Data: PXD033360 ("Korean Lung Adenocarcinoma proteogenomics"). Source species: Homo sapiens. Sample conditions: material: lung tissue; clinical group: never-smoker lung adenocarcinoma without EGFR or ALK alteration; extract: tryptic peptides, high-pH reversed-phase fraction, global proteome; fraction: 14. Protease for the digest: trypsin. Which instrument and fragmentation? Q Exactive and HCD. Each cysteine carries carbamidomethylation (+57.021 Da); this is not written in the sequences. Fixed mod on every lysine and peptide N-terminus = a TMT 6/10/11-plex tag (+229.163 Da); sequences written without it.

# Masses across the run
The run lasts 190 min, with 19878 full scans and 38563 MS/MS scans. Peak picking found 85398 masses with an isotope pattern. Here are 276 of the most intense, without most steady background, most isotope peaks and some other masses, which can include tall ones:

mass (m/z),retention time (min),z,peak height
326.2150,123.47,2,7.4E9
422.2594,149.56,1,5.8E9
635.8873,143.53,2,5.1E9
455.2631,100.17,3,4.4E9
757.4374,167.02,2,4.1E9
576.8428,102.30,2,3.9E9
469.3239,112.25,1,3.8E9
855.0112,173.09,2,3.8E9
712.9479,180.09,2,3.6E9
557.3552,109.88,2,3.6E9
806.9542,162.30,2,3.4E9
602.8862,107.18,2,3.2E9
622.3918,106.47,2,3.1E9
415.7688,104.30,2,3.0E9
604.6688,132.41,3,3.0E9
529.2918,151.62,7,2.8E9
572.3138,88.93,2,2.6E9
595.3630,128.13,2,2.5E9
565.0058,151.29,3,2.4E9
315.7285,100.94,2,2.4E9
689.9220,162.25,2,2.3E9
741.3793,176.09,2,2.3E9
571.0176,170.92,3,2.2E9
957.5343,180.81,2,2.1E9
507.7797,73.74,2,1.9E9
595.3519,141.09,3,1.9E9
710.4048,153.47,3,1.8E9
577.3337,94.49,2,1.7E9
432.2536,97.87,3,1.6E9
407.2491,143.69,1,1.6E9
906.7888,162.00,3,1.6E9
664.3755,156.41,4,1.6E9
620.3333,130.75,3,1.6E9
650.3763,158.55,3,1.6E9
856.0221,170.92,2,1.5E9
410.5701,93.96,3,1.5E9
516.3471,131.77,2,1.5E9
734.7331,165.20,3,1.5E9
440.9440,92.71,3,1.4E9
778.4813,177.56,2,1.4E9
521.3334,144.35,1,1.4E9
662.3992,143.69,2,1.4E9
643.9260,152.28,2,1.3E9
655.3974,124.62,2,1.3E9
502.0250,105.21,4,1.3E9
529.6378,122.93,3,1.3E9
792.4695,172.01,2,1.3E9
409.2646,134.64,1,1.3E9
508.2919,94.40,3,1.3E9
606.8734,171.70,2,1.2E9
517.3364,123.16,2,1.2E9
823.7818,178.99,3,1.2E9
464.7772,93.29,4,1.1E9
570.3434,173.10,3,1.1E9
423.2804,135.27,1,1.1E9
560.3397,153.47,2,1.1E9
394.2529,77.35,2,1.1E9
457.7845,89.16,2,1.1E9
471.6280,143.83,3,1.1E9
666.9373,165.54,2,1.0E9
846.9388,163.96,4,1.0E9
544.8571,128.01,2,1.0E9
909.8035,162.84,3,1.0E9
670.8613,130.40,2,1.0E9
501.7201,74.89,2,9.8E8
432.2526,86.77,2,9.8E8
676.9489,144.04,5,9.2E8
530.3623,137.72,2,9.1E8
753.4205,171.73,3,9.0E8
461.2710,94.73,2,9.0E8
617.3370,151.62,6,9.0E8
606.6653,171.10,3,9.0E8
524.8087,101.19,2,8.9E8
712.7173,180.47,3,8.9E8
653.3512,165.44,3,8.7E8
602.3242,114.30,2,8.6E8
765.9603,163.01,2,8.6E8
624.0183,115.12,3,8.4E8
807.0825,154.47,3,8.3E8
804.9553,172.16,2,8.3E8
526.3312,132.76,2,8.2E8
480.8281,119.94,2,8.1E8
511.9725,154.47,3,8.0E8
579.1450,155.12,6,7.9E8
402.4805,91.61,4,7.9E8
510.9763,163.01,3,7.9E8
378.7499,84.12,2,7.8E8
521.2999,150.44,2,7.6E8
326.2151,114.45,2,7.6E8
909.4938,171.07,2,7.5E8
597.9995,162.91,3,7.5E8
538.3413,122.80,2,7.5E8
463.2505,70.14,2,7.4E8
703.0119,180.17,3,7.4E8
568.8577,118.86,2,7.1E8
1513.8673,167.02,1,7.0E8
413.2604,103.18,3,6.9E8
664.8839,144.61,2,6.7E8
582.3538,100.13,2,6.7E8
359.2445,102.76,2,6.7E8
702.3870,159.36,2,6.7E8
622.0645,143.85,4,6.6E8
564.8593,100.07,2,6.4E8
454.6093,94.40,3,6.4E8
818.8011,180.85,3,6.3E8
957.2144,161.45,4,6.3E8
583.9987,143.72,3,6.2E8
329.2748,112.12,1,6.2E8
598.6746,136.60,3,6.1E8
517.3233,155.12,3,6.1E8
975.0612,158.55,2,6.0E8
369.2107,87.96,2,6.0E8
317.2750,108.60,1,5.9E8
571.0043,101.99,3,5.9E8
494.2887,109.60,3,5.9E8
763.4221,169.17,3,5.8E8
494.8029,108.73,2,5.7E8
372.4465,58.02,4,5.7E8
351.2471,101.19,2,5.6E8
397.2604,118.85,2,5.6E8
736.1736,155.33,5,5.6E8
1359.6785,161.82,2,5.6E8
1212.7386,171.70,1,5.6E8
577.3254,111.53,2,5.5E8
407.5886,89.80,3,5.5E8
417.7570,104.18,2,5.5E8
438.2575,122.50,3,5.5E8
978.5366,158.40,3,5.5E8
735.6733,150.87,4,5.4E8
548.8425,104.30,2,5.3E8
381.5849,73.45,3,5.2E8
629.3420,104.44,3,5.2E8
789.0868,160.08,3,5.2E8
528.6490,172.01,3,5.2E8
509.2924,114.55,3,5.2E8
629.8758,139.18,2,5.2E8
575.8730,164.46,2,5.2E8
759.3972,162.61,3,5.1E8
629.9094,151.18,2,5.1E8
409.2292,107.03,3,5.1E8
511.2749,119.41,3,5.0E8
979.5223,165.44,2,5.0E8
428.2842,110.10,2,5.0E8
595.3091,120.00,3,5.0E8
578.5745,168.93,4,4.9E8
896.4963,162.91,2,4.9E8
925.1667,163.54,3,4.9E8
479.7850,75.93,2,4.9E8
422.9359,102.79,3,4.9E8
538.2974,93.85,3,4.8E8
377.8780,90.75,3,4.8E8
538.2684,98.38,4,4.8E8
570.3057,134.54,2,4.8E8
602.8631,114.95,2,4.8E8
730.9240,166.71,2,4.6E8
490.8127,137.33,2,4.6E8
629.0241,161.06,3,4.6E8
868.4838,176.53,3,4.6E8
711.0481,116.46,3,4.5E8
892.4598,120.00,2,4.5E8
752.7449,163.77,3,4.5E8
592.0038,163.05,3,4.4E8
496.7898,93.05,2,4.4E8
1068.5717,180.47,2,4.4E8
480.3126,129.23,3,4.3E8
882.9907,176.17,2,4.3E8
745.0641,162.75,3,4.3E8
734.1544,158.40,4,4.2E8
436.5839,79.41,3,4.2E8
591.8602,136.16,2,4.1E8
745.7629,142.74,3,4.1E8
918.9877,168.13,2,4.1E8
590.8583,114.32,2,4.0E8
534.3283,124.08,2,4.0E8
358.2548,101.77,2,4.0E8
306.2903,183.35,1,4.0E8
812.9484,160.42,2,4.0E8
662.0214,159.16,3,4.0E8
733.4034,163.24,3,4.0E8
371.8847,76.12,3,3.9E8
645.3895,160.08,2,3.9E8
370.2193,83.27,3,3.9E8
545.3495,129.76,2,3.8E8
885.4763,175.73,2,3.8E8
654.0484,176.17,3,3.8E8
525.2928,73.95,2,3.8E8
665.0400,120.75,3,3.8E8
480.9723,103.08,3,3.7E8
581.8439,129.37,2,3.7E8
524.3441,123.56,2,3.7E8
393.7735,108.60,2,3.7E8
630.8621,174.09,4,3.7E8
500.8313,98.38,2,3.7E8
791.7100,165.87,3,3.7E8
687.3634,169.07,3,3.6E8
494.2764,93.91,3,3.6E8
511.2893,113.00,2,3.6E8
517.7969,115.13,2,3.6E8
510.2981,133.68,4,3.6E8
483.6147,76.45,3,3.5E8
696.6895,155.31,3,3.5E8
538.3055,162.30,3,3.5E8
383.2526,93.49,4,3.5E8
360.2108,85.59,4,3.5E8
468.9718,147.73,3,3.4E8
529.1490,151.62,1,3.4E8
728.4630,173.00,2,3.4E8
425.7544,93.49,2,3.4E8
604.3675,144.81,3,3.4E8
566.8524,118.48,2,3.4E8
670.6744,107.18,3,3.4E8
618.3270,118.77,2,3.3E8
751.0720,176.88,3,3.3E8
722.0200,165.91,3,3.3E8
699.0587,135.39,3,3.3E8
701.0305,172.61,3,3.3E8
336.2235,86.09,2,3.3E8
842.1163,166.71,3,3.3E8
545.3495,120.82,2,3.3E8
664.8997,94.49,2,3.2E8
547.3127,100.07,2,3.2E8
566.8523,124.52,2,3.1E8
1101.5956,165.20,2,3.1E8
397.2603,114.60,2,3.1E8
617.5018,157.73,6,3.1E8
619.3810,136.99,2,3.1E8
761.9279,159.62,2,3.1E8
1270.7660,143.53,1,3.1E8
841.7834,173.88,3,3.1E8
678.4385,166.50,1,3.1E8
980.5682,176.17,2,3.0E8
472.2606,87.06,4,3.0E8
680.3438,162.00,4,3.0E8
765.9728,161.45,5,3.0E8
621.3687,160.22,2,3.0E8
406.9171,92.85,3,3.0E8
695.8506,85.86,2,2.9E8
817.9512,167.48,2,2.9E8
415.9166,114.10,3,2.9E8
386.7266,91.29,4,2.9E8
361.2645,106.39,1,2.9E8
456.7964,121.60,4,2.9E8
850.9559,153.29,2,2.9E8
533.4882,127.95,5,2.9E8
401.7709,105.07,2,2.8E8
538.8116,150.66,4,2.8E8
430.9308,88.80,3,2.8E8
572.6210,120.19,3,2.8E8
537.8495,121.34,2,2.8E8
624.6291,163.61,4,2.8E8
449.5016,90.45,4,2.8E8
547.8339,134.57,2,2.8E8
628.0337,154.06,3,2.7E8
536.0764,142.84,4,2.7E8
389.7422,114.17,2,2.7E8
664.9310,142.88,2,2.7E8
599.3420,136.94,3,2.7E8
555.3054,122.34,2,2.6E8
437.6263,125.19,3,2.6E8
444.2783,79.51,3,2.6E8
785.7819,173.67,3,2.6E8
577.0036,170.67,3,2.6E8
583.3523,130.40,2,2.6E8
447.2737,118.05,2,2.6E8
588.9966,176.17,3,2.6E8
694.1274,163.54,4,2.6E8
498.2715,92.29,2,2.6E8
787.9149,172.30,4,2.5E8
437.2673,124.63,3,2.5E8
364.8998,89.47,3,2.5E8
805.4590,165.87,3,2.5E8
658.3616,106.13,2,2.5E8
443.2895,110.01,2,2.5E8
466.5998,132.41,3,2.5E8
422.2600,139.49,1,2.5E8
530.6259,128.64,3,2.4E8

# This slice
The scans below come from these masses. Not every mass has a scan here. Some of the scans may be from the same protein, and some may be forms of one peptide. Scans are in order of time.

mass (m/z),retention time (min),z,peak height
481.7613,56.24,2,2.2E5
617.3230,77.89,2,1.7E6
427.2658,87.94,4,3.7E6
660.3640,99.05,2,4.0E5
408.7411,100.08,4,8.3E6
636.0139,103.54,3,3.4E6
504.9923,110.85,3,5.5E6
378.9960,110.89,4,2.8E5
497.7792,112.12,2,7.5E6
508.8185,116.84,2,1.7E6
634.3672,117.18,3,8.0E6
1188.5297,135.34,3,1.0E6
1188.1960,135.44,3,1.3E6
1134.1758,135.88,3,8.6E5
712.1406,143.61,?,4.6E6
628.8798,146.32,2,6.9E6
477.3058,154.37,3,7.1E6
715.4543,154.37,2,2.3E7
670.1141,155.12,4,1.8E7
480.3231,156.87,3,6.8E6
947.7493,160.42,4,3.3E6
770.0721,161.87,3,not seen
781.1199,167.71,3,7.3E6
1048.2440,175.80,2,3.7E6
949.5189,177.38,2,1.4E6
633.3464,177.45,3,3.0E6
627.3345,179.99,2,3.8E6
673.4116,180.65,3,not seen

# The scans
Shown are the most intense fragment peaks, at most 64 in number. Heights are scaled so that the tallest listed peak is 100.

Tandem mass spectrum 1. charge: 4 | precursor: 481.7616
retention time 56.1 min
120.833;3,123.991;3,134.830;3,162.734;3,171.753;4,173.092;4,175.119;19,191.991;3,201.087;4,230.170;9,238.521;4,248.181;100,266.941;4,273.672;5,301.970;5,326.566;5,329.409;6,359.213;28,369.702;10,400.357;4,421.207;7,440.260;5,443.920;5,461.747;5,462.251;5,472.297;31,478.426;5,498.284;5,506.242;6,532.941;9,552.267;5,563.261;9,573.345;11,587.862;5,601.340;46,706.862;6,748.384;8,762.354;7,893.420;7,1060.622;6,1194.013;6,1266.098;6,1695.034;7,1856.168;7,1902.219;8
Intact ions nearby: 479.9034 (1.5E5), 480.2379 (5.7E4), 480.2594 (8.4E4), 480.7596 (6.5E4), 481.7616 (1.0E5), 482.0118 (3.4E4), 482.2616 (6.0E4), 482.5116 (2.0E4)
Annotated peaks: nothing assigned
Top candidate: no confident match

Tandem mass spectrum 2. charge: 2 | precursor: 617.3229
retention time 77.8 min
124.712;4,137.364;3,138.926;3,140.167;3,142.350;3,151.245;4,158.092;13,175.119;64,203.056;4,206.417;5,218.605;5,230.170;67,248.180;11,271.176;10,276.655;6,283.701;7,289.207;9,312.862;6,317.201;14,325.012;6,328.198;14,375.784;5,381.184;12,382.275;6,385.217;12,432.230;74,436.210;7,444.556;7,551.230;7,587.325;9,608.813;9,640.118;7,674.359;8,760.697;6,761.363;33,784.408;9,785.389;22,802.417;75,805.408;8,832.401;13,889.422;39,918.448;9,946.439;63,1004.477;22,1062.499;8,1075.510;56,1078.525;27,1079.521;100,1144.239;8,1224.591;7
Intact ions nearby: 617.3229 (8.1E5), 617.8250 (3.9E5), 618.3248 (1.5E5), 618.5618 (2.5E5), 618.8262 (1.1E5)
Annotated peaks:
* 175.119 = y1
* 587.325 = y7
* 674.359 = y8
* 802.417 = y9
* 317.201 = b1
* 432.230 = b2
* 761.363 = b6
* 832.401 = b7
* 889.422 = b8
* 946.439 = b9
* 158.092 = y1-NH3
* 271.176 = y2-NH3
* 328.198 = y3-NH3
* 385.217 = y4-NH3
* 784.408 = y9-H2O
* 785.389 = y9-NH3
* 289.207 = a1
* 918.448 = a9
* 608.813 = precursor-NH3++
* 230.170 = whole tag
Top candidate: SDQSGGAGGLR
ID confidence: 0.99
Alternative assignments: nothing close
From: Transmembrane emp24 domain-containing protein 10 (TMED10, P49755)

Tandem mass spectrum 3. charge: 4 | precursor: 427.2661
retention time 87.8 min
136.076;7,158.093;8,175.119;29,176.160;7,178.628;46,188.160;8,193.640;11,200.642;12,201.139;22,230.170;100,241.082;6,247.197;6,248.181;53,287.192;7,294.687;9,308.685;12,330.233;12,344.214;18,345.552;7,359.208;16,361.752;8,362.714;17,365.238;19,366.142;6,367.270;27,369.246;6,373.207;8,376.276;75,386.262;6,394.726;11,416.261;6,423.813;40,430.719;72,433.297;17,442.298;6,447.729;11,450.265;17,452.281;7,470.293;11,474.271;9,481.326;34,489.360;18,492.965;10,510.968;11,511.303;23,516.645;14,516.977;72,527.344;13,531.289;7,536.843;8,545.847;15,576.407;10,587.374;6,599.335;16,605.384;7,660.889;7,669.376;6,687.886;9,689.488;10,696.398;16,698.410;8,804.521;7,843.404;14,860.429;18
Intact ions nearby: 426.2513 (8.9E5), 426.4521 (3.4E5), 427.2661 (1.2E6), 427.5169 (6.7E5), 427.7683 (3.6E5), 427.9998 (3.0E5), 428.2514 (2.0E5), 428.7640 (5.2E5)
Annotated peaks:
* 376.276 = y1
* 367.270 = y2++
* 423.813 = y3++
* 481.326 = y4++
* 545.847 = y5++
* 660.889 = y7++
* 193.640 = b1++
* 308.685 = b3++
* 373.207 = b4++
* 860.429 = b5
* 430.719 = b5++
* 536.843 = y5-H2O++
* 470.293 = b2-NH3
* 599.335 = b3-NH3
* 843.404 = b5-NH3
* 230.170 = whole tag
Top candidate: RTEEDLKK
ID confidence: 0.99
Alternative assignments: nothing close
From: Tumor susceptibility gene 101 protein (TSG101, Q99816)

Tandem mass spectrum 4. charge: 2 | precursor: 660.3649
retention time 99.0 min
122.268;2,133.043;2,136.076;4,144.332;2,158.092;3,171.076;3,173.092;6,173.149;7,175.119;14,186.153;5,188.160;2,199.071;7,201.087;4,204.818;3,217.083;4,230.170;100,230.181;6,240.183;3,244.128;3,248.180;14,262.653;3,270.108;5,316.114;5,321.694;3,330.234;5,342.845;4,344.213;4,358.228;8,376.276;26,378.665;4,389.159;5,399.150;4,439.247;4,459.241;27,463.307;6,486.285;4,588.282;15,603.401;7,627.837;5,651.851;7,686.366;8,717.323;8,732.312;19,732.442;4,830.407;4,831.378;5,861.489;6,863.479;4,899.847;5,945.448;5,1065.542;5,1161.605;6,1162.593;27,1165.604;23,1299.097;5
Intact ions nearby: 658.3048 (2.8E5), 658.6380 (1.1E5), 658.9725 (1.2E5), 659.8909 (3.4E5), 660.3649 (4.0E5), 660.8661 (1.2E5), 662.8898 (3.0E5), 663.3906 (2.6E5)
Annotated peaks:
* 376.276 = y1
* 603.401 = y3
* 732.442 = y4
* 861.489 = y5
* 344.213 = b1
* 459.241 = b2
* 588.282 = b3
* 717.323 = b4
* 830.407 = b5
* 651.851 = precursor-NH3++
* 230.170 = whole tag
Top candidate: NDEELNK
ID confidence: 0.99
Alternative assignments: nothing close
From: Histone H2A type 1-B/E (H2AC4, P04908) (or a close relative)

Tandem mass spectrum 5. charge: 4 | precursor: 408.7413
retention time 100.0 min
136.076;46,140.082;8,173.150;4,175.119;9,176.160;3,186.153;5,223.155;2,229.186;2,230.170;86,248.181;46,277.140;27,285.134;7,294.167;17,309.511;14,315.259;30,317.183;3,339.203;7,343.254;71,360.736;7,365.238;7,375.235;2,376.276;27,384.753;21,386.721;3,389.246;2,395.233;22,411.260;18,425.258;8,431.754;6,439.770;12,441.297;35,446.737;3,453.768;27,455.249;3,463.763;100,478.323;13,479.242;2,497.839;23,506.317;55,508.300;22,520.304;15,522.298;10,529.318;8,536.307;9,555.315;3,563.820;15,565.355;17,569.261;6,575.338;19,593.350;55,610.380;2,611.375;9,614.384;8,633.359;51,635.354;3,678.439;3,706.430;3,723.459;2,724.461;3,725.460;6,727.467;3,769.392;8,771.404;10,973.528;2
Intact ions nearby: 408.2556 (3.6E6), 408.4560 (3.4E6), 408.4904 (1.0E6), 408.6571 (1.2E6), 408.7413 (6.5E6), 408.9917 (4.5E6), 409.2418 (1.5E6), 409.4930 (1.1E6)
Annotated peaks:
* 376.276 = y1
* 536.307 = y2
* 633.359 = y3
* 317.183 = y3++
* 395.233 = y4++
* 463.763 = y5++
* 309.511 = y5+++
* 520.304 = y6++
* 563.820 = y7++
* 343.254 = b1
* 506.317 = b2
* 593.350 = b3
* 706.430 = b4
* 386.721 = y4-NH3++
* 455.249 = y5-NH3++
* 575.338 = b3-H2O
* 315.259 = a1
* 478.323 = a2
* 565.355 = a3
* 678.439 = a4
* 294.167 = internal HR
* 136.076 = Imm-Y
* 230.170 = whole tag
Top candidate: LYSIHRPCK
ID confidence: 0.99
Alternative assignments: nothing close
From: Microfibrillar-associated protein 2 (MFAP2, P55001)

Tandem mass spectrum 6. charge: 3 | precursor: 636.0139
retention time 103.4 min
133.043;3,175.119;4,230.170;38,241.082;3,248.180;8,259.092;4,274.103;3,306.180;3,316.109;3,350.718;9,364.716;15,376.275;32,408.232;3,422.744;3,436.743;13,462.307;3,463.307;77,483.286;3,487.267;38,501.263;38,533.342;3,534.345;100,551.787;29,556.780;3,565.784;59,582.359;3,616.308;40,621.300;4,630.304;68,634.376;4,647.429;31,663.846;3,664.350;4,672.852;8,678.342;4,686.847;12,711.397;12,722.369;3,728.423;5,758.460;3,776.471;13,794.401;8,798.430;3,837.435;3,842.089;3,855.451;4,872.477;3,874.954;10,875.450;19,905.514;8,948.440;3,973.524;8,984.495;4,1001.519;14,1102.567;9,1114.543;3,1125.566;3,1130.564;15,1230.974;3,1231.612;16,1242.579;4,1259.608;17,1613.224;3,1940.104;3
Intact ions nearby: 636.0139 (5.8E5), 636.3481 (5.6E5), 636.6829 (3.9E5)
Annotated peaks:
* 376.275 = y1
* 463.307 = y2
* 534.345 = y3
* 647.429 = y4
* 776.471 = y5
* 905.514 = y6
* 728.423 = b4
* 364.716 = b4++
* 408.232 = b5++
* 872.477 = b6
* 436.743 = b6++
* 1001.519 = b7
* 501.263 = b7++
* 1130.564 = b8
* 565.784 = b8++
* 1259.608 = b9
* 630.304 = b9++
* 686.847 = b10++
* 722.369 = b11++
* 758.460 = y5-H2O
* 483.286 = b2-NH3
* 582.359 = b3-NH3
* 711.397 = b4-NH3
* 798.430 = b5-NH3
* 855.451 = b6-NH3
* 984.495 = b7-NH3
* 556.780 = b8-H2O++
* 1242.579 = b9-NH3
* 621.300 = b9-H2O++
* 973.524 = a7
* 1102.567 = a8
* 1231.612 = a9
* 241.082 = internal EE-H2O
* 259.092 = internal EE
* 274.103 = internal ESG
* 230.170 = whole tag
Top candidate: RNVESGEEELASK
ID confidence: 0.99
Alternative assignments: nothing close
From: Serine/threonine-protein phosphatase PGAM5, mitochondrial (PGAM5, Q96HS1)

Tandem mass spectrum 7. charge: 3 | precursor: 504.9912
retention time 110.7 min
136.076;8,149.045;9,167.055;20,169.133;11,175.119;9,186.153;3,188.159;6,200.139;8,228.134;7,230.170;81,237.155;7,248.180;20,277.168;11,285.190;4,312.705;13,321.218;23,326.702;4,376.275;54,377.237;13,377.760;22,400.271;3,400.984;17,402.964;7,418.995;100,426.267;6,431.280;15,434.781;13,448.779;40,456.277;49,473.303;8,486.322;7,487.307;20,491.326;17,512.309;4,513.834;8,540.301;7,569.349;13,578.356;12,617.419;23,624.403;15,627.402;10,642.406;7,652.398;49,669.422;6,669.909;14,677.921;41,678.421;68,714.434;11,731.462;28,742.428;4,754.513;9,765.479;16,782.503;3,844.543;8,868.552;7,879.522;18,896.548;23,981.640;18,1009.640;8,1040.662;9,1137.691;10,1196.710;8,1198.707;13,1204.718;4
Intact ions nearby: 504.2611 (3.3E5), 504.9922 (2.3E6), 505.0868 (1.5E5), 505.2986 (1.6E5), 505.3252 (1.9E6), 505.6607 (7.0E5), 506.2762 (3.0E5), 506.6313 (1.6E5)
Annotated peaks:
* 376.275 = y1
* 617.419 = y3
* 731.462 = y4
* 844.543 = y5
* 1040.662 = y7
* 473.303 = b2
* 237.155 = b2++
* 669.422 = b4
* 782.503 = b5
* 896.548 = b6
* 448.779 = b6++
* 1009.640 = b7
* 1137.691 = b8
* 569.349 = b8++
* 486.322 = y2-H2O
* 487.307 = y2-NH3
* 714.434 = y4-NH3
* 456.277 = b2-NH3
* 277.168 = b3-NH3++
* 652.398 = b4-NH3
* 326.702 = b4-NH3++
* 765.479 = b5-NH3
* 879.522 = b6-NH3
* 754.513 = a5
* 868.552 = a6
* 981.640 = a7
* 230.170 = whole tag
Top candidate: SRPVINIQK
ID confidence: 0.99
Alternative assignments: nothing close
From: Integrin alpha-6 (ITGA6, P23229)

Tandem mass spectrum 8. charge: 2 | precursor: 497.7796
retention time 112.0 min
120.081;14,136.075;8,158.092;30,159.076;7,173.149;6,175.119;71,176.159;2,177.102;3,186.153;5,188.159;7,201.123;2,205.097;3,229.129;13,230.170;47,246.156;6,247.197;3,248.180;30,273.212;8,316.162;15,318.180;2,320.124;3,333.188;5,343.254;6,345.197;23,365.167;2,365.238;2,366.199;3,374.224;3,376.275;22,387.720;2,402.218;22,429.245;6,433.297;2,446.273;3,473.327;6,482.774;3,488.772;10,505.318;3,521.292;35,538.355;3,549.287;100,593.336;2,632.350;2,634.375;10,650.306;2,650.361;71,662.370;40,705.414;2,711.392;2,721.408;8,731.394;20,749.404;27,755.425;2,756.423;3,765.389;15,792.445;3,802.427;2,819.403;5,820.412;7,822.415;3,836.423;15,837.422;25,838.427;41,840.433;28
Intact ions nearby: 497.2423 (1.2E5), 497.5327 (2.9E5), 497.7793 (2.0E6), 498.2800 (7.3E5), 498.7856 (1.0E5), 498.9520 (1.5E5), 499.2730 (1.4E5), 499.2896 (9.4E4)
Annotated peaks:
* 175.119 = y1
* 246.156 = y2
* 333.188 = y3
* 446.273 = y4
* 593.336 = y5
* 650.361 = y6
* 345.197 = b1
* 402.218 = b2
* 549.287 = b3
* 662.370 = b4
* 749.404 = b5
* 158.092 = y1-NH3
* 229.129 = y2-NH3
* 316.162 = y3-NH3
* 429.245 = y4-NH3
* 632.350 = y6-H2O
* 731.394 = b5-H2O
* 802.427 = b6-H2O
* 374.224 = a2
* 521.292 = a3
* 634.375 = a4
* 721.408 = a5
* 488.772 = precursor-H2O++
* 159.076 = internal SA
* 177.102 = internal GF-CO
* 201.123 = internal IS
* 205.097 = internal GF
* 318.180 = internal GFI
* 120.081 = Imm-F
* 230.170 = whole tag
Top candidate: DGFISAR
ID confidence: 0.99
Alternative assignments: nothing close
From: Peptidyl-prolyl cis-trans isomerase FKBP14 (FKBP14, Q9NWM8)

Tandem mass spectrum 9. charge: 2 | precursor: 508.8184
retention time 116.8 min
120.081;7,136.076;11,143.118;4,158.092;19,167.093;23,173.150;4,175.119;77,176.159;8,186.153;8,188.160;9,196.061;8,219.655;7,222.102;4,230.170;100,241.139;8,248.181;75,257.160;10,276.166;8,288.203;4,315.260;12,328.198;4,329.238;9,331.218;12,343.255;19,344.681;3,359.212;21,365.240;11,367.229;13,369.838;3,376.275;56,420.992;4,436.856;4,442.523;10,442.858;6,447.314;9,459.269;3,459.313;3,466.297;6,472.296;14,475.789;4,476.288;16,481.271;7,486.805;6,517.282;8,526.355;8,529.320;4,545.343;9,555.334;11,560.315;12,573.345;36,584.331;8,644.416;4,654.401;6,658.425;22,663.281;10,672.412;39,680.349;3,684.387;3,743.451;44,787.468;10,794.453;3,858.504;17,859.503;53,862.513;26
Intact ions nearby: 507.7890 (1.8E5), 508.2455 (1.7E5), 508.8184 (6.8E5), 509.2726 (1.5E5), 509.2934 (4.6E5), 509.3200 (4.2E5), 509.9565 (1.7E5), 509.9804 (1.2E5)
Annotated peaks:
* 175.119 = y1
* 545.343 = y5
* 658.425 = y6
* 359.212 = b1
* 472.296 = b2
* 573.345 = b3
* 672.412 = b4
* 743.451 = b5
* 158.092 = y1-NH3
* 257.160 = y2-NH3
* 328.198 = y3-NH3
* 555.334 = b3-H2O
* 654.401 = b4-H2O
* 331.218 = a1
* 644.416 = a4
* 230.170 = whole tag
Top candidate: ELTVAVR
ID confidence: 0.99
Alternative assignments: nothing close
From: RUN domain-containing protein 1 (RUNDC1, Q96C34)

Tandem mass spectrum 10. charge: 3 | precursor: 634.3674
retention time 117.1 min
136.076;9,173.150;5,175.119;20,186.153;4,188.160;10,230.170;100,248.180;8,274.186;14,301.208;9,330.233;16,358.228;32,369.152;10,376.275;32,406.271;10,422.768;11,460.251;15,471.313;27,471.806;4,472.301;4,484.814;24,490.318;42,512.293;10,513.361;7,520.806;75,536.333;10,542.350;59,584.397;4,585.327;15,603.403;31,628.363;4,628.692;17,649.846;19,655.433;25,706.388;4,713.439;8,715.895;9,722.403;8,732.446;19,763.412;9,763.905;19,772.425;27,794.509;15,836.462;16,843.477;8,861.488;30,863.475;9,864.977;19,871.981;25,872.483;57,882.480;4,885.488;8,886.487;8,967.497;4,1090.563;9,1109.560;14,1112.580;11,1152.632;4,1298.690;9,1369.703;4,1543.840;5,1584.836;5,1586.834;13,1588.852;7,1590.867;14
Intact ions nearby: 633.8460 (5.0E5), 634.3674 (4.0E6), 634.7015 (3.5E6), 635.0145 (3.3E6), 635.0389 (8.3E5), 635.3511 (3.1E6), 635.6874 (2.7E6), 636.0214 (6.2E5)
Relative to scan 4, this peptide measures about 581.37 Da heavier. Shared peaks include that scan's y1, y3, y4 and y5. Moved by the same mass: scan 4's b4 to 1298.690 (b9 here).
Annotated peaks:
* 376.275 = y1
* 490.318 = y2
* 603.403 = y3
* 732.446 = y4
* 861.488 = y5
* 1090.563 = y7
* 715.895 = y10++
* 358.228 = b1
* 471.313 = b2
* 542.350 = b3
* 655.433 = b4
* 406.271 = b5++
* 520.806 = b7++
* 585.327 = b8++
* 1298.690 = b9
* 649.846 = b9++
* 706.388 = b10++
* 763.412 = b11++
* 843.477 = y5-H2O
* 794.509 = b5-NH3
* 512.293 = b7-NH3++
* 330.233 = a1
* 628.363 = precursor-H2O+++
* 628.692 = precursor-NH3+++
* 230.170 = whole tag
Top candidate: QLAIRNDEELNK
ID confidence: 0.99
Alternative assignments: nothing close
From: Histone H2A type 1-B/E (H2AC4, P04908) (or a close relative)

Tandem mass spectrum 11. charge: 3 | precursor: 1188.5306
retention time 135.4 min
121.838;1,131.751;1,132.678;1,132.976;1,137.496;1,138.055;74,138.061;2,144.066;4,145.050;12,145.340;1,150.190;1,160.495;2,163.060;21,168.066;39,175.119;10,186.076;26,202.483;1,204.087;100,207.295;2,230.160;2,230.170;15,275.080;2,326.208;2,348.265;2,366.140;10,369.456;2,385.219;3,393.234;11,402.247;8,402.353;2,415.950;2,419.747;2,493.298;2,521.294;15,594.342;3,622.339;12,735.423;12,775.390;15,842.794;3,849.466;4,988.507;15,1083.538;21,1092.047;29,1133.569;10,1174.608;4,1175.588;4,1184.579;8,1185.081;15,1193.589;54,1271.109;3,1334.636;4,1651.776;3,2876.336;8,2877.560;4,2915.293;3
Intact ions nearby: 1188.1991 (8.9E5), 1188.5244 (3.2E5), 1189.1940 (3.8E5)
Annotated peaks:
* 175.119 = y1
* 402.247 = y3
* 775.390 = y6
* 988.507 = y8
* 1174.608 = y10
* 1334.636 = y11
* 393.234 = b1
* 521.294 = b2
* 622.339 = b3
* 735.423 = b4
* 849.466 = b5
* 385.219 = y3-NH3
* 493.298 = a2
* 594.342 = a3
* 138.055 = ox HexNAc fragment
* 144.066 = ox HexNAc fragment
* 168.066 = ox HexNAc-2H2O
* 186.076 = ox HexNAc-H2O
* 204.087 = ox HexNAc
* 366.140 = ox HexHexNAc
* 1092.047 = Y0++
* 1193.589 = Y1++
* 275.080 = internal NC
* 230.170 = whole tag
Top candidate: YQTLN(+1378.48)CSVNVNCVNIR with an M+2 precursor
ID confidence: 0.90
Alternative assignments: nothing close
From: Integrin alpha-6 (ITGA6, P23229)

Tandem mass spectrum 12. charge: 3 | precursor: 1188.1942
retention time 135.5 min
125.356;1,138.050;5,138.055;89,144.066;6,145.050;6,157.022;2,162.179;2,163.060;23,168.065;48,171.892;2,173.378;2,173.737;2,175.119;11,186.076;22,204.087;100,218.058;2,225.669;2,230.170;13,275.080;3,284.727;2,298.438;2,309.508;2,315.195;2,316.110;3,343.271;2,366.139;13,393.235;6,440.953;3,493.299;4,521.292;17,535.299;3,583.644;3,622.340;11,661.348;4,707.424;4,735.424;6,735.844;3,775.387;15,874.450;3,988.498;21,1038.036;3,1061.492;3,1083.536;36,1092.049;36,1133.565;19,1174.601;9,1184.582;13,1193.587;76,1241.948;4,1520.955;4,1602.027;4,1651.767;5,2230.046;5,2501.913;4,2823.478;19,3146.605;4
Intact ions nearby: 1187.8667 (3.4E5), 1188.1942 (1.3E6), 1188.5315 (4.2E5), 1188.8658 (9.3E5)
Annotated peaks:
* 175.119 = y1
* 661.348 = y5
* 775.387 = y6
* 874.450 = y7
* 988.498 = y8
* 1174.601 = y10
* 393.235 = b1
* 521.292 = b2
* 622.340 = b3
* 735.424 = b4
* 493.299 = a2
* 138.055 = ox HexNAc fragment
* 144.066 = ox HexNAc fragment
* 168.065 = ox HexNAc-2H2O
* 186.076 = ox HexNAc-H2O
* 204.087 = ox HexNAc
* 366.139 = ox HexHexNAc
* 1092.049 = Y0++
* 1193.587 = Y1++
* 275.080 = internal NC
* 230.170 = whole tag
Top candidate: YQTLN(+1378.48)CSVNVNCVNIR with an M+1 precursor
ID confidence: 0.90
Alternative assignments: nothing close
From: Integrin alpha-6 (ITGA6, P23229)

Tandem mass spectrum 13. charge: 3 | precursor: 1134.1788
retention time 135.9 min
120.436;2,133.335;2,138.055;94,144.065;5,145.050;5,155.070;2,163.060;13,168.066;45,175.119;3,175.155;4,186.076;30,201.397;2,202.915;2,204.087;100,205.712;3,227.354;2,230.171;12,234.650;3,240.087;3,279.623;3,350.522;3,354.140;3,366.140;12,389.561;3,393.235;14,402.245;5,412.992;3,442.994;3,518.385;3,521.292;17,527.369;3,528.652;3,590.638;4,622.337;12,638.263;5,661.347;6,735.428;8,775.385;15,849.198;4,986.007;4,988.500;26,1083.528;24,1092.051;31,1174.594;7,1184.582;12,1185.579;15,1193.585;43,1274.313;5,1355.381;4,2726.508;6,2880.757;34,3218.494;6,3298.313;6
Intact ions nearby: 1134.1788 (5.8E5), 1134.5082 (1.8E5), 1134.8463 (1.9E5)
Annotated peaks:
* 175.119 = y1
* 402.245 = y3
* 661.347 = y5
* 775.385 = y6
* 988.500 = y8
* 1174.594 = y10
* 393.235 = b1
* 521.292 = b2
* 622.337 = b3
* 735.428 = b4
* 138.055 = ox HexNAc fragment
* 144.065 = ox HexNAc fragment
* 168.066 = ox HexNAc-2H2O
* 186.076 = ox HexNAc-H2O
* 204.087 = ox HexNAc
* 366.140 = ox HexHexNAc
* 1092.051 = Y0++
* 1193.585 = Y1++
* 230.171 = whole tag
Top candidate: YQTLN(+1216.42)CSVNVNCVNIR with an M+1 precursor
ID confidence: 0.90
Alternative assignments: nothing close
From: Integrin alpha-6 (ITGA6, P23229)

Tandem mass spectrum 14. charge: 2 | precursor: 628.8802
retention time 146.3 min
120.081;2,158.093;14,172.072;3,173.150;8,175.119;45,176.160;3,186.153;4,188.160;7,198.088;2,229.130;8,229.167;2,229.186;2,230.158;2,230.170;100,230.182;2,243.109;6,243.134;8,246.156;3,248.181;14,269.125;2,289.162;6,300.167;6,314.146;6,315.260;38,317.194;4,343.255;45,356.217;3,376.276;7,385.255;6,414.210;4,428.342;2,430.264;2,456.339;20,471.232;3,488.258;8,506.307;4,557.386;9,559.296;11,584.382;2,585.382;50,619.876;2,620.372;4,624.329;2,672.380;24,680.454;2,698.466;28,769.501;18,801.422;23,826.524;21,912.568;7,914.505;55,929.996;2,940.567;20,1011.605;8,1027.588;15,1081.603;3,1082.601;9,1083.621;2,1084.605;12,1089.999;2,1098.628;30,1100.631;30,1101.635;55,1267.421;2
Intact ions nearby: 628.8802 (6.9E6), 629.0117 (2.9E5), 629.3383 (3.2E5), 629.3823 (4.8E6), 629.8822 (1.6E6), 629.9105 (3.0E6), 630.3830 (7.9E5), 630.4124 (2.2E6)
Annotated peaks:
* 175.119 = y1
* 246.156 = y2
* 317.194 = y3
* 488.258 = y5
* 559.296 = y6
* 672.380 = y7
* 801.422 = y8
* 914.505 = y9
* 343.255 = b1
* 456.339 = b2
* 585.382 = b3
* 698.466 = b4
* 769.501 = b5
* 826.524 = b6
* 940.567 = b7
* 1011.605 = b8
* 158.093 = y1-NH3
* 229.130 = y2-NH3
* 300.167 = y3-NH3
* 414.210 = y4-NH3
* 471.232 = y5-NH3
* 680.454 = b4-H2O
* 315.260 = a1
* 428.342 = a2
* 557.386 = a3
* 912.568 = a7
* 619.876 = precursor-H2O++
* 620.372 = precursor-NH3++
* 172.072 = internal GN
* 243.109 = internal AGN
* 243.134 = internal LE
* 314.146 = internal AGNA
* 356.217 = internal LEL
* 230.170 = whole tag
Top candidate: ILELAGNAAR
ID confidence: 0.99
Alternative assignments: nothing close
From: Histone H2A type 1-B/E (H2AC4, P04908) (or a close relative)

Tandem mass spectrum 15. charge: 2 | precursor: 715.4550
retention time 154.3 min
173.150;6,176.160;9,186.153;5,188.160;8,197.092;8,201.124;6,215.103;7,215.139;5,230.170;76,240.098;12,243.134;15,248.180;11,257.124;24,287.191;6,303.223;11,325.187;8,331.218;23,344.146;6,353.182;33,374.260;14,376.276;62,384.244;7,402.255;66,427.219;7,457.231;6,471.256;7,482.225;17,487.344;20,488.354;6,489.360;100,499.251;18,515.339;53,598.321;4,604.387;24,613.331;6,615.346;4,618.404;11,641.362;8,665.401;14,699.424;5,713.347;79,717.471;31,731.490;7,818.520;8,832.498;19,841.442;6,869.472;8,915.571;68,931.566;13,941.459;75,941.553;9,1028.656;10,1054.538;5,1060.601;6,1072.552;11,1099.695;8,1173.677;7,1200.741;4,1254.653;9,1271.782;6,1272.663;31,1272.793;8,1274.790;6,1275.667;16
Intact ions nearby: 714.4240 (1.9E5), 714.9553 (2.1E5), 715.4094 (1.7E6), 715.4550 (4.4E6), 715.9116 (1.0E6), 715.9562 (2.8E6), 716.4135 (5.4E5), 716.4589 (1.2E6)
Annotated peaks:
* 376.276 = y1
* 489.360 = y2
* 618.404 = y3
* 731.490 = y4
* 818.520 = y5
* 915.571 = y6
* 1028.656 = y7
* 1099.695 = y8
* 331.218 = b1
* 402.255 = b2
* 515.339 = b3
* 699.424 = b5
* 941.553 = b7
* 384.244 = b2-H2O
* 303.223 = a1
* 374.260 = a2
* 487.344 = a3
* 201.124 = internal SL
* 215.139 = internal LE-CO
* 243.134 = internal LE
* 427.219 = internal PSLE
* 230.170 = whole tag
Top candidate: TALPSLELK
ID confidence: 0.99
Alternative assignments: nothing close
From: ATP synthase subunit s, mitochondrial (DMAC2L, Q99766)

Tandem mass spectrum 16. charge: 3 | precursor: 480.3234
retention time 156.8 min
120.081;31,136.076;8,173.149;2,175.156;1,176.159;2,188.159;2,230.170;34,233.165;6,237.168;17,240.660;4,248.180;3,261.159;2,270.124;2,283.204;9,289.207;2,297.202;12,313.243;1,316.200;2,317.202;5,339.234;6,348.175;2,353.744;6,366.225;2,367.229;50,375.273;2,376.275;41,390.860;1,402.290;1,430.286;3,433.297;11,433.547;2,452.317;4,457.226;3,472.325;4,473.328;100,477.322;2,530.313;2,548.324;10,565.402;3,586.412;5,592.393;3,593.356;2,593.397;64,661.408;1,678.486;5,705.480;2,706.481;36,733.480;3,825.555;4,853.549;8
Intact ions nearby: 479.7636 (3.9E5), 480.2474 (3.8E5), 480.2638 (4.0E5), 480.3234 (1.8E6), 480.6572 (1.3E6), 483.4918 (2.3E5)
Annotated peaks:
* 376.275 = y1
* 733.480 = y4
* 367.229 = b1
* 240.660 = b2++
* 593.397 = b3
* 297.202 = b3++
* 706.481 = b4
* 353.744 = b4++
* 339.234 = a1
* 452.317 = a2
* 565.402 = a3
* 678.486 = a4
* 120.081 = Imm-F
* 230.170 = whole tag
Top candidate: HLIILPFK
ID confidence: 0.50
Alternative assignments: HLIILFPK, 0.40
From: Lysosomal cholesterol signaling protein (GPR155, Q7Z3F1), if the peptide is right

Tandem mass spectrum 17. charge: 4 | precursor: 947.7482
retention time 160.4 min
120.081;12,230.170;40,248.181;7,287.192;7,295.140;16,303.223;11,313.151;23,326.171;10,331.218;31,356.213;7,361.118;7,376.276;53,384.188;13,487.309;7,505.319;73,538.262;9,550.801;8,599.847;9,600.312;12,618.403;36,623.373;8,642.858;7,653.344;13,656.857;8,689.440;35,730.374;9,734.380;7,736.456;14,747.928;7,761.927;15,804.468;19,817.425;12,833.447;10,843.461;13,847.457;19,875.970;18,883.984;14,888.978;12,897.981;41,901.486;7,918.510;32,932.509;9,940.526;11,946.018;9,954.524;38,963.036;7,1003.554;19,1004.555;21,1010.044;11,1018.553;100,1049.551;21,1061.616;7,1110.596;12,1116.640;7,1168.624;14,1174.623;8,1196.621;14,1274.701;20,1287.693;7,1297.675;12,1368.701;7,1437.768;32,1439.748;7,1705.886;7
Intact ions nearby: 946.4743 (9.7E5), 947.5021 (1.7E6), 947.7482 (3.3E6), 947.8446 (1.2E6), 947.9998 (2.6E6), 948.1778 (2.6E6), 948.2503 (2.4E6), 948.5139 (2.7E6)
Annotated peaks:
* 376.276 = y1
* 505.319 = y2
* 618.403 = y3
* 689.440 = y4
* 804.468 = y5
* 918.510 = y6
* 1049.551 = y7
* 1196.621 = y8
* 1297.675 = y9
* 1368.701 = y10
* 1439.748 = y11
* 331.218 = b1
* 817.425 = b6
* 600.312 = b9++
* 656.857 = b10++
* 761.927 = b12++
* 847.457 = b14++
* 897.981 = b15++
* 954.524 = b16++
* 1018.553 = b17++
* 1110.596 = b19++
* 1174.623 = b20++
* 901.486 = y6-NH3
* 888.978 = b15-H2O++
* 946.018 = b16-NH3++
* 1010.044 = b17-NH3++
* 303.223 = a1
* 487.309 = a3
* 295.140 = internal SQP-H2O
* 313.151 = internal SQP
* 361.118 = internal MND
* 384.188 = internal PSQA
* 120.081 = Imm-F
* 230.170 = whole tag
Top candidate: TPSSSQPERLPIGNTIQPSQAATFMNDAIEK with an M+1 precursor
ID confidence: 0.99
Alternative assignments: nothing close
From: U4/U6 small nuclear ribonucleoprotein Prp3 (PRPF3, O43395)

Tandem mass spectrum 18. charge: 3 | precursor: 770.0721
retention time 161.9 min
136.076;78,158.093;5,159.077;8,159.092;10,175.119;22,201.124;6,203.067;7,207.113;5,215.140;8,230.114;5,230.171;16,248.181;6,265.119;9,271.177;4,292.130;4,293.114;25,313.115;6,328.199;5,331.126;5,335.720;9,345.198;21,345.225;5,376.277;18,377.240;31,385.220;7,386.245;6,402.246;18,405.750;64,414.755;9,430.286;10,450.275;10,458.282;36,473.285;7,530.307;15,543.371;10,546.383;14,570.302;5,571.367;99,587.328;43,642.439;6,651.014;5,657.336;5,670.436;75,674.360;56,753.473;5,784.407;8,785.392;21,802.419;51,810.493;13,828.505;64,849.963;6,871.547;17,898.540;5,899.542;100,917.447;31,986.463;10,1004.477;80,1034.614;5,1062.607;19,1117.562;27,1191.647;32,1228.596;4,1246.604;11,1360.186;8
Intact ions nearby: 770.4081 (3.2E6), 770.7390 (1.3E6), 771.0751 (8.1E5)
Against scan 2, the neutral mass is about 1074.56 Da heavier. Shared peaks include scan 2's y1, y7, y8 and y9.
Annotated peaks:
* 175.119 = y1
* 345.225 = y3
* 402.246 = y4
* 473.285 = y5
* 530.307 = y6
* 587.328 = y7
* 674.360 = y8
* 802.419 = y9
* 917.447 = y10
* 1004.477 = y11
* 1117.562 = y12
* 1246.604 = y13
* 345.198 = b1
* 458.282 = b2
* 571.367 = b3
* 670.436 = b4
* 828.505 = b6
* 899.542 = b7
* 1062.607 = b8
* 1191.647 = b9
* 158.093 = y1-NH3
* 271.177 = y2-NH3
* 328.199 = y3-NH3
* 385.220 = y4-NH3
* 570.302 = y7-NH3
* 657.336 = y8-NH3
* 784.407 = y9-H2O
* 785.392 = y9-NH3
* 986.463 = y11-H2O
* 1228.596 = y13-H2O
* 753.473 = b5-H2O
* 810.493 = b6-H2O
* 430.286 = a2
* 543.371 = a3
* 642.439 = a4
* 871.547 = a7
* 1034.614 = a8
* 159.077 = internal TG
* 201.124 = internal VT
* 203.067 = internal SD
* 230.114 = internal TGA
* 265.119 = internal YE-CO
* 292.130 = internal GAY
* 293.114 = internal YE
* 313.115 = internal SDQ-H2O
* 331.126 = internal SDQ
* 136.076 = Imm-Y
* 230.171 = whole tag
Top candidate: DLLVTGAYEISDQSGGAGGLR
ID confidence: 0.99
Alternative assignments: nothing close
From: Transmembrane emp24 domain-containing protein 10 (TMED10, P49755)

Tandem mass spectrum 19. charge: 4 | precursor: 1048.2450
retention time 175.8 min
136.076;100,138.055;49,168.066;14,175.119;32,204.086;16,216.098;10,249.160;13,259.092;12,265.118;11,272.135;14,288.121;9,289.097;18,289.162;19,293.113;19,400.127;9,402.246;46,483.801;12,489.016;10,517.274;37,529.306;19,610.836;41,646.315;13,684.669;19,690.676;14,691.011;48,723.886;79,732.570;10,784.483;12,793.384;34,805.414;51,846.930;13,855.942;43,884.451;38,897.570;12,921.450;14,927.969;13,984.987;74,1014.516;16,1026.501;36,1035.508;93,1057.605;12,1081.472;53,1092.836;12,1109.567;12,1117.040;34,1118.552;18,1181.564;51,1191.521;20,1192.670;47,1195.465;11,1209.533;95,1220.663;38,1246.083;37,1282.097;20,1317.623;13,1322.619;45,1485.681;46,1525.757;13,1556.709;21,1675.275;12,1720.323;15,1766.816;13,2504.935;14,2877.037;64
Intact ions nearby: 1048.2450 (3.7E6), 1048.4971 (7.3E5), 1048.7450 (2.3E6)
Annotated peaks:
* 175.119 = y1
* 289.162 = y2
* 402.246 = y3
* 517.274 = y4
* 646.315 = y5
* 793.384 = y6
* 921.450 = y7
* 1081.472 = y8
* 1209.533 = y9
* 1322.619 = y10
* 1485.681 = y11
* 1556.709 = y12
* 784.483 = b5
* 897.570 = b6
* 1057.605 = b7
* 529.306 = b7++
* 1220.663 = b8
* 610.836 = b8++
* 723.886 = b10++
* 805.414 = b11++
* 855.942 = b12++
* 884.451 = b13++
* 927.969 = b14++
* 984.987 = b15++
* 1035.508 = b16++
* 1117.040 = b17++
* 1181.564 = b18++
* 1246.083 = b19++
* 272.135 = y2-NH3
* 1191.521 = y9-H2O
* 846.930 = b12-H2O++
* 1026.501 = b16-H2O++
* 1192.670 = a8
* 216.098 = internal NT
* 259.092 = internal EE
* 265.118 = internal YT
* 289.097 = internal QC
* 293.113 = internal EY
* 136.076 = Imm-Y
Top candidate: RSPLTICYPEYTGSNTYEEAAAYIQCQFEDLNR with an M+1 precursor
ID confidence: 0.99
Alternative assignments: nothing close
From: Guanine nucleotide-binding protein G(i) subunit alpha-3 (GNAI3, P08754)

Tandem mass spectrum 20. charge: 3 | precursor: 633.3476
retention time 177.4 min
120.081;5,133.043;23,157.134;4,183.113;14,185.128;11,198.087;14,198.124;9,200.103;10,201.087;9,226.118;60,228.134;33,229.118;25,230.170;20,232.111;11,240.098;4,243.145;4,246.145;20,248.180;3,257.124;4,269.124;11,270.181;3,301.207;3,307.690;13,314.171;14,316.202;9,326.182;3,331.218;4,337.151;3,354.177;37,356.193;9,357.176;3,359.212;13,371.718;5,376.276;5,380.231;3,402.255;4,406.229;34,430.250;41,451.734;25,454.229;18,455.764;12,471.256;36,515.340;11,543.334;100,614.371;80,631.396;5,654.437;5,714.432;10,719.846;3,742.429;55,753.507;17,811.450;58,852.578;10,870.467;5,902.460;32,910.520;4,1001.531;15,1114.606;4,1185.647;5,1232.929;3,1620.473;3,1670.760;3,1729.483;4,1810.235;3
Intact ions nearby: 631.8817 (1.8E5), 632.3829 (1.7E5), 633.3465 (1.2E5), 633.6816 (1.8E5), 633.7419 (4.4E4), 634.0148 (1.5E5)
Annotated peaks:
* 246.145 = y2
* 471.256 = y4
* 359.212 = b1
* 430.250 = b2
* 543.334 = b3
* 614.371 = b4
* 742.429 = b5
* 902.460 = b6
* 1001.531 = b7
* 1114.606 = b8
* 1185.647 = b9
* 228.134 = y2-H2O
* 229.118 = y2-NH3
* 356.193 = y3-H2O
* 357.176 = y3-NH3
* 454.229 = y4-NH3
* 331.218 = a1
* 402.255 = a2
* 515.340 = a3
* 714.432 = a5
* 157.134 = internal AL-CO
* 185.128 = internal AL
* 198.124 = internal PQ-CO
* 200.103 = internal AQ
* 201.087 = internal AE
* 226.118 = internal PQ
* 257.124 = internal QQ
* 314.171 = internal LAE
* 354.177 = internal PQQ
* 133.043 = Imm-C(cam)
* 230.170 = whole tag
Top candidate: EALAQCVLAEIPQQV
ID confidence: 0.99
Alternative assignments: nothing close
From: Copine-3 (CPNE3, O75131)

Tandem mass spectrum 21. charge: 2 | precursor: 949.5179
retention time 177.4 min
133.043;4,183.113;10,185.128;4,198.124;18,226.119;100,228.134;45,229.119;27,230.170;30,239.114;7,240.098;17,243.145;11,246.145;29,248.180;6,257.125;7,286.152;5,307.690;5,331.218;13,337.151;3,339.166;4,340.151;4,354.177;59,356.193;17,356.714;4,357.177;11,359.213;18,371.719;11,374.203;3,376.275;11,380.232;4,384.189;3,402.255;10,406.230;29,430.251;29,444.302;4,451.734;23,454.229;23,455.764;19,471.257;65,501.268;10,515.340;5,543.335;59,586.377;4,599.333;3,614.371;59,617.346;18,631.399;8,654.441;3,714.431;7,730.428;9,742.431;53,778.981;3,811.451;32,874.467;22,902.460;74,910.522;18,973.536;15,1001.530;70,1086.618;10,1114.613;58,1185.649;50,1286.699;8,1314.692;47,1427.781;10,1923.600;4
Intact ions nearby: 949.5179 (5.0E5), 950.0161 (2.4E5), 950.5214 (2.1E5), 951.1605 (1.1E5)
The same neutral mass as scan 20, at another charge and at about the same time. Recurring here: that scan's b4, b5, b6, b7, b8, b9, y2 and y4.
Annotated peaks:
* 246.145 = y2
* 374.203 = y3
* 471.257 = y4
* 359.213 = b1
* 430.251 = b2
* 543.335 = b3
* 614.371 = b4
* 742.431 = b5
* 902.460 = b6
* 1001.530 = b7
* 1114.613 = b8
* 1185.649 = b9
* 1314.692 = b10
* 1427.781 = b11
* 228.134 = y2-H2O
* 229.119 = y2-NH3
* 356.193 = y3-H2O
* 357.177 = y3-NH3
* 454.229 = y4-NH3
* 331.218 = a1
* 402.255 = a2
* 515.340 = a3
* 586.377 = a4
* 714.431 = a5
* 874.467 = a6
* 973.536 = a7
* 1086.618 = a8
* 1286.699 = a10
* 185.128 = internal AL
* 198.124 = internal PQ-CO
* 226.119 = internal PQ
* 257.125 = internal QQ
* 354.177 = internal PQQ
* 133.043 = Imm-C(cam)
* 230.170 = whole tag
Top candidate: EALAQCVLAEIPQQV
ID confidence: 0.99
Alternative assignments: nothing close
From: Copine-3 (CPNE3, O75131)

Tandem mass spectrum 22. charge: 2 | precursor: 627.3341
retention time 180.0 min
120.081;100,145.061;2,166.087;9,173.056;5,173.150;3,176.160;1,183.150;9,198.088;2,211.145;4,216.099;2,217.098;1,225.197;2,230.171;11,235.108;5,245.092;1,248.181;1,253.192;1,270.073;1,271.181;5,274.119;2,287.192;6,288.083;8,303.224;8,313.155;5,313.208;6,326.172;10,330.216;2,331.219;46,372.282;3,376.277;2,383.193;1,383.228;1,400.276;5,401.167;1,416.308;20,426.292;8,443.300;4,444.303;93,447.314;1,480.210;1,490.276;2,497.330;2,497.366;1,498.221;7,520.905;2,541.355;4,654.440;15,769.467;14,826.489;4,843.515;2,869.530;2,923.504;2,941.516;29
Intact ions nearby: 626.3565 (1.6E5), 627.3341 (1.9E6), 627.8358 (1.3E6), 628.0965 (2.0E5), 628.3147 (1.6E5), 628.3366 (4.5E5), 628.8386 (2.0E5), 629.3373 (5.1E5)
Annotated peaks:
* 166.087 = y1
* 313.155 = y2
* 331.219 = b1
* 444.303 = b2
* 541.355 = b3
* 654.440 = b4
* 769.467 = b5
* 826.489 = b6
* 941.516 = b7
* 426.292 = b2-H2O
* 923.504 = b7-H2O
* 303.224 = a1
* 416.308 = a2
* 145.061 = internal DG-CO
* 173.056 = internal DG
* 183.150 = internal IP-CO
* 211.145 = internal IP
* 288.083 = internal DGD
* 326.172 = internal PID
* 383.193 = internal PIDG
* 401.167 = internal IDGD
* 498.221 = internal PIDGD
* 120.081 = Imm-F
* 230.171 = whole tag
Top candidate: TIPIDGDFF
ID confidence: 0.99
Alternative assignments: nothing close
From: Aldehyde dehydrogenase, mitochondrial (ALDH2, P05091)

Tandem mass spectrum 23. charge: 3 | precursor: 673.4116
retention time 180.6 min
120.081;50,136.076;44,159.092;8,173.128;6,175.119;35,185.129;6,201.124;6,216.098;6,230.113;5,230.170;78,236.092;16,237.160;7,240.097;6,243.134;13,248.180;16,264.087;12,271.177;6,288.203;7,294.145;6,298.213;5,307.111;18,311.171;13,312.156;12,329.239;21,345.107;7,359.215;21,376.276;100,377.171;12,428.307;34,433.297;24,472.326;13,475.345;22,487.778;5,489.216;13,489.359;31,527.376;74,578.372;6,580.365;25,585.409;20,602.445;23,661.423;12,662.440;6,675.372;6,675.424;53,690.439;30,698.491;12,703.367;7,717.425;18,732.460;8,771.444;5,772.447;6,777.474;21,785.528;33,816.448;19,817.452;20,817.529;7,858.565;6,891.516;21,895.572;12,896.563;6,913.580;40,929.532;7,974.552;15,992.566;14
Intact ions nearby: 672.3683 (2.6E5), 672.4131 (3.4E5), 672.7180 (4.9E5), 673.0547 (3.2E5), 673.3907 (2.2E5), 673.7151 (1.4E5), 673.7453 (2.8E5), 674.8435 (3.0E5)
Annotated peaks:
* 175.119 = y1
* 288.203 = y2
* 472.326 = y4
* 585.409 = y5
* 698.491 = y6
* 785.528 = y7
* 913.580 = y8
* 329.239 = b1
* 428.307 = b2
* 527.376 = b3
* 690.439 = b4
* 777.474 = b5
* 891.516 = b6
* 992.566 = b7
* 271.177 = y2-NH3
* 895.572 = y8-H2O
* 896.563 = y8-NH3
* 974.552 = b7-H2O
* 662.440 = a4
* 298.213 = internal IIA
* 136.076 = Imm-Y
* 230.170 = whole tag
Top candidate: VVVYSNTIQSIIAIIR
ID confidence: 0.99
Alternative assignments: nothing close
From: Guanine nucleotide-binding protein G(i) subunit alpha-3 (GNAI3, P08754)

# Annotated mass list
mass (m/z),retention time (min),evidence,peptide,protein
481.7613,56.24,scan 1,unknown,-
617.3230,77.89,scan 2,SDQSGGAGGLR,TMED10
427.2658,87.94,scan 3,RTEEDLKK,TSG101
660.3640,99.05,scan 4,NDEELNK,H2AC4 (or a close relative)
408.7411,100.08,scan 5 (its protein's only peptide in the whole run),LYSIHRPCK,MFAP2 (rests on one peptide)
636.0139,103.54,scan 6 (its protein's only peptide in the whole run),RNVESGEEELASK,PGAM5 (rests on one peptide)
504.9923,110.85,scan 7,SRPVINIQK,ITGA6
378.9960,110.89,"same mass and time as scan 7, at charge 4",SRPVINIQK,ITGA6
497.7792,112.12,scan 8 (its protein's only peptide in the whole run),DGFISAR,FKBP14 (rests on one peptide)
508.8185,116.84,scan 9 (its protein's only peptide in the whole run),ELTVAVR,RUNDC1 (rests on one peptide)
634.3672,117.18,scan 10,QLAIRNDEELNK,H2AC4 (or a close relative)
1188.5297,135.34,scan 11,YQTLN(+1378.48)CSVNVNCVNIR with an M+2 precursor,ITGA6
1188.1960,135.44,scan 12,YQTLN(+1378.48)CSVNVNCVNIR with an M+1 precursor,ITGA6
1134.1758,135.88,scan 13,YQTLN(+1216.42)CSVNVNCVNIR with an M+1 precursor,ITGA6
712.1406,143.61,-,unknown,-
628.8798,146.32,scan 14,ILELAGNAAR,H2AC4 (or a close relative)
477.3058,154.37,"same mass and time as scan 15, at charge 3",TALPSLELK,DMAC2L
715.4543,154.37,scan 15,TALPSLELK,DMAC2L
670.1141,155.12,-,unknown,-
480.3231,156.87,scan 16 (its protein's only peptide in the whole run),HLIILPFK (only a guess),"GPR155, if the peptide is right (rests on one peptide)"
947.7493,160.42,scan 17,TPSSSQPERLPIGNTIQPSQAATFMNDAIEK with an M+1 precursor,PRPF3
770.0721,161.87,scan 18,DLLVTGAYEISDQSGGAGGLR,TMED10
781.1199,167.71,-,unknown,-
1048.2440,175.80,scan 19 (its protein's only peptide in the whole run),RSPLTICYPEYTGSNTYEEAAAYIQCQFEDLNR with an M+1 precursor,GNAI3 (rests on one peptide)
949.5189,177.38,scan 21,EALAQCVLAEIPQQV,CPNE3
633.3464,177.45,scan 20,EALAQCVLAEIPQQV,CPNE3
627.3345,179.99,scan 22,TIPIDGDFF,ALDH2
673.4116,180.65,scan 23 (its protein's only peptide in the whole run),VVVYSNTIQSIIAIIR,GNAI3 (rests on one peptide)

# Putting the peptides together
- Scans 2 and 18: 2 peptides of Transmembrane emp24 domain-containing protein 10 (TMED10, P49755). These scans cover residues 51-71 of its 219 residues.
- Scans 4, 10 and 14: 3 peptides of Histone H2A type 1-B/E (H2AC4, P04908). These scans cover residues 63-72 and 85-96 of its 130 residues. Each could also come from a close relative.
- Scans 7, 11, 12 and 13: 2 peptides of Integrin alpha-6 (ITGA6, P23229). These scans cover residues 503-511 and 962-977 of its 1130 residues.
- Scans 19 and 23: 2 peptides of Guanine nucleotide-binding protein G(i) subunit alpha-3 (GNAI3, P08754). These scans cover residues 71-86 and 280-312 of its 354 residues.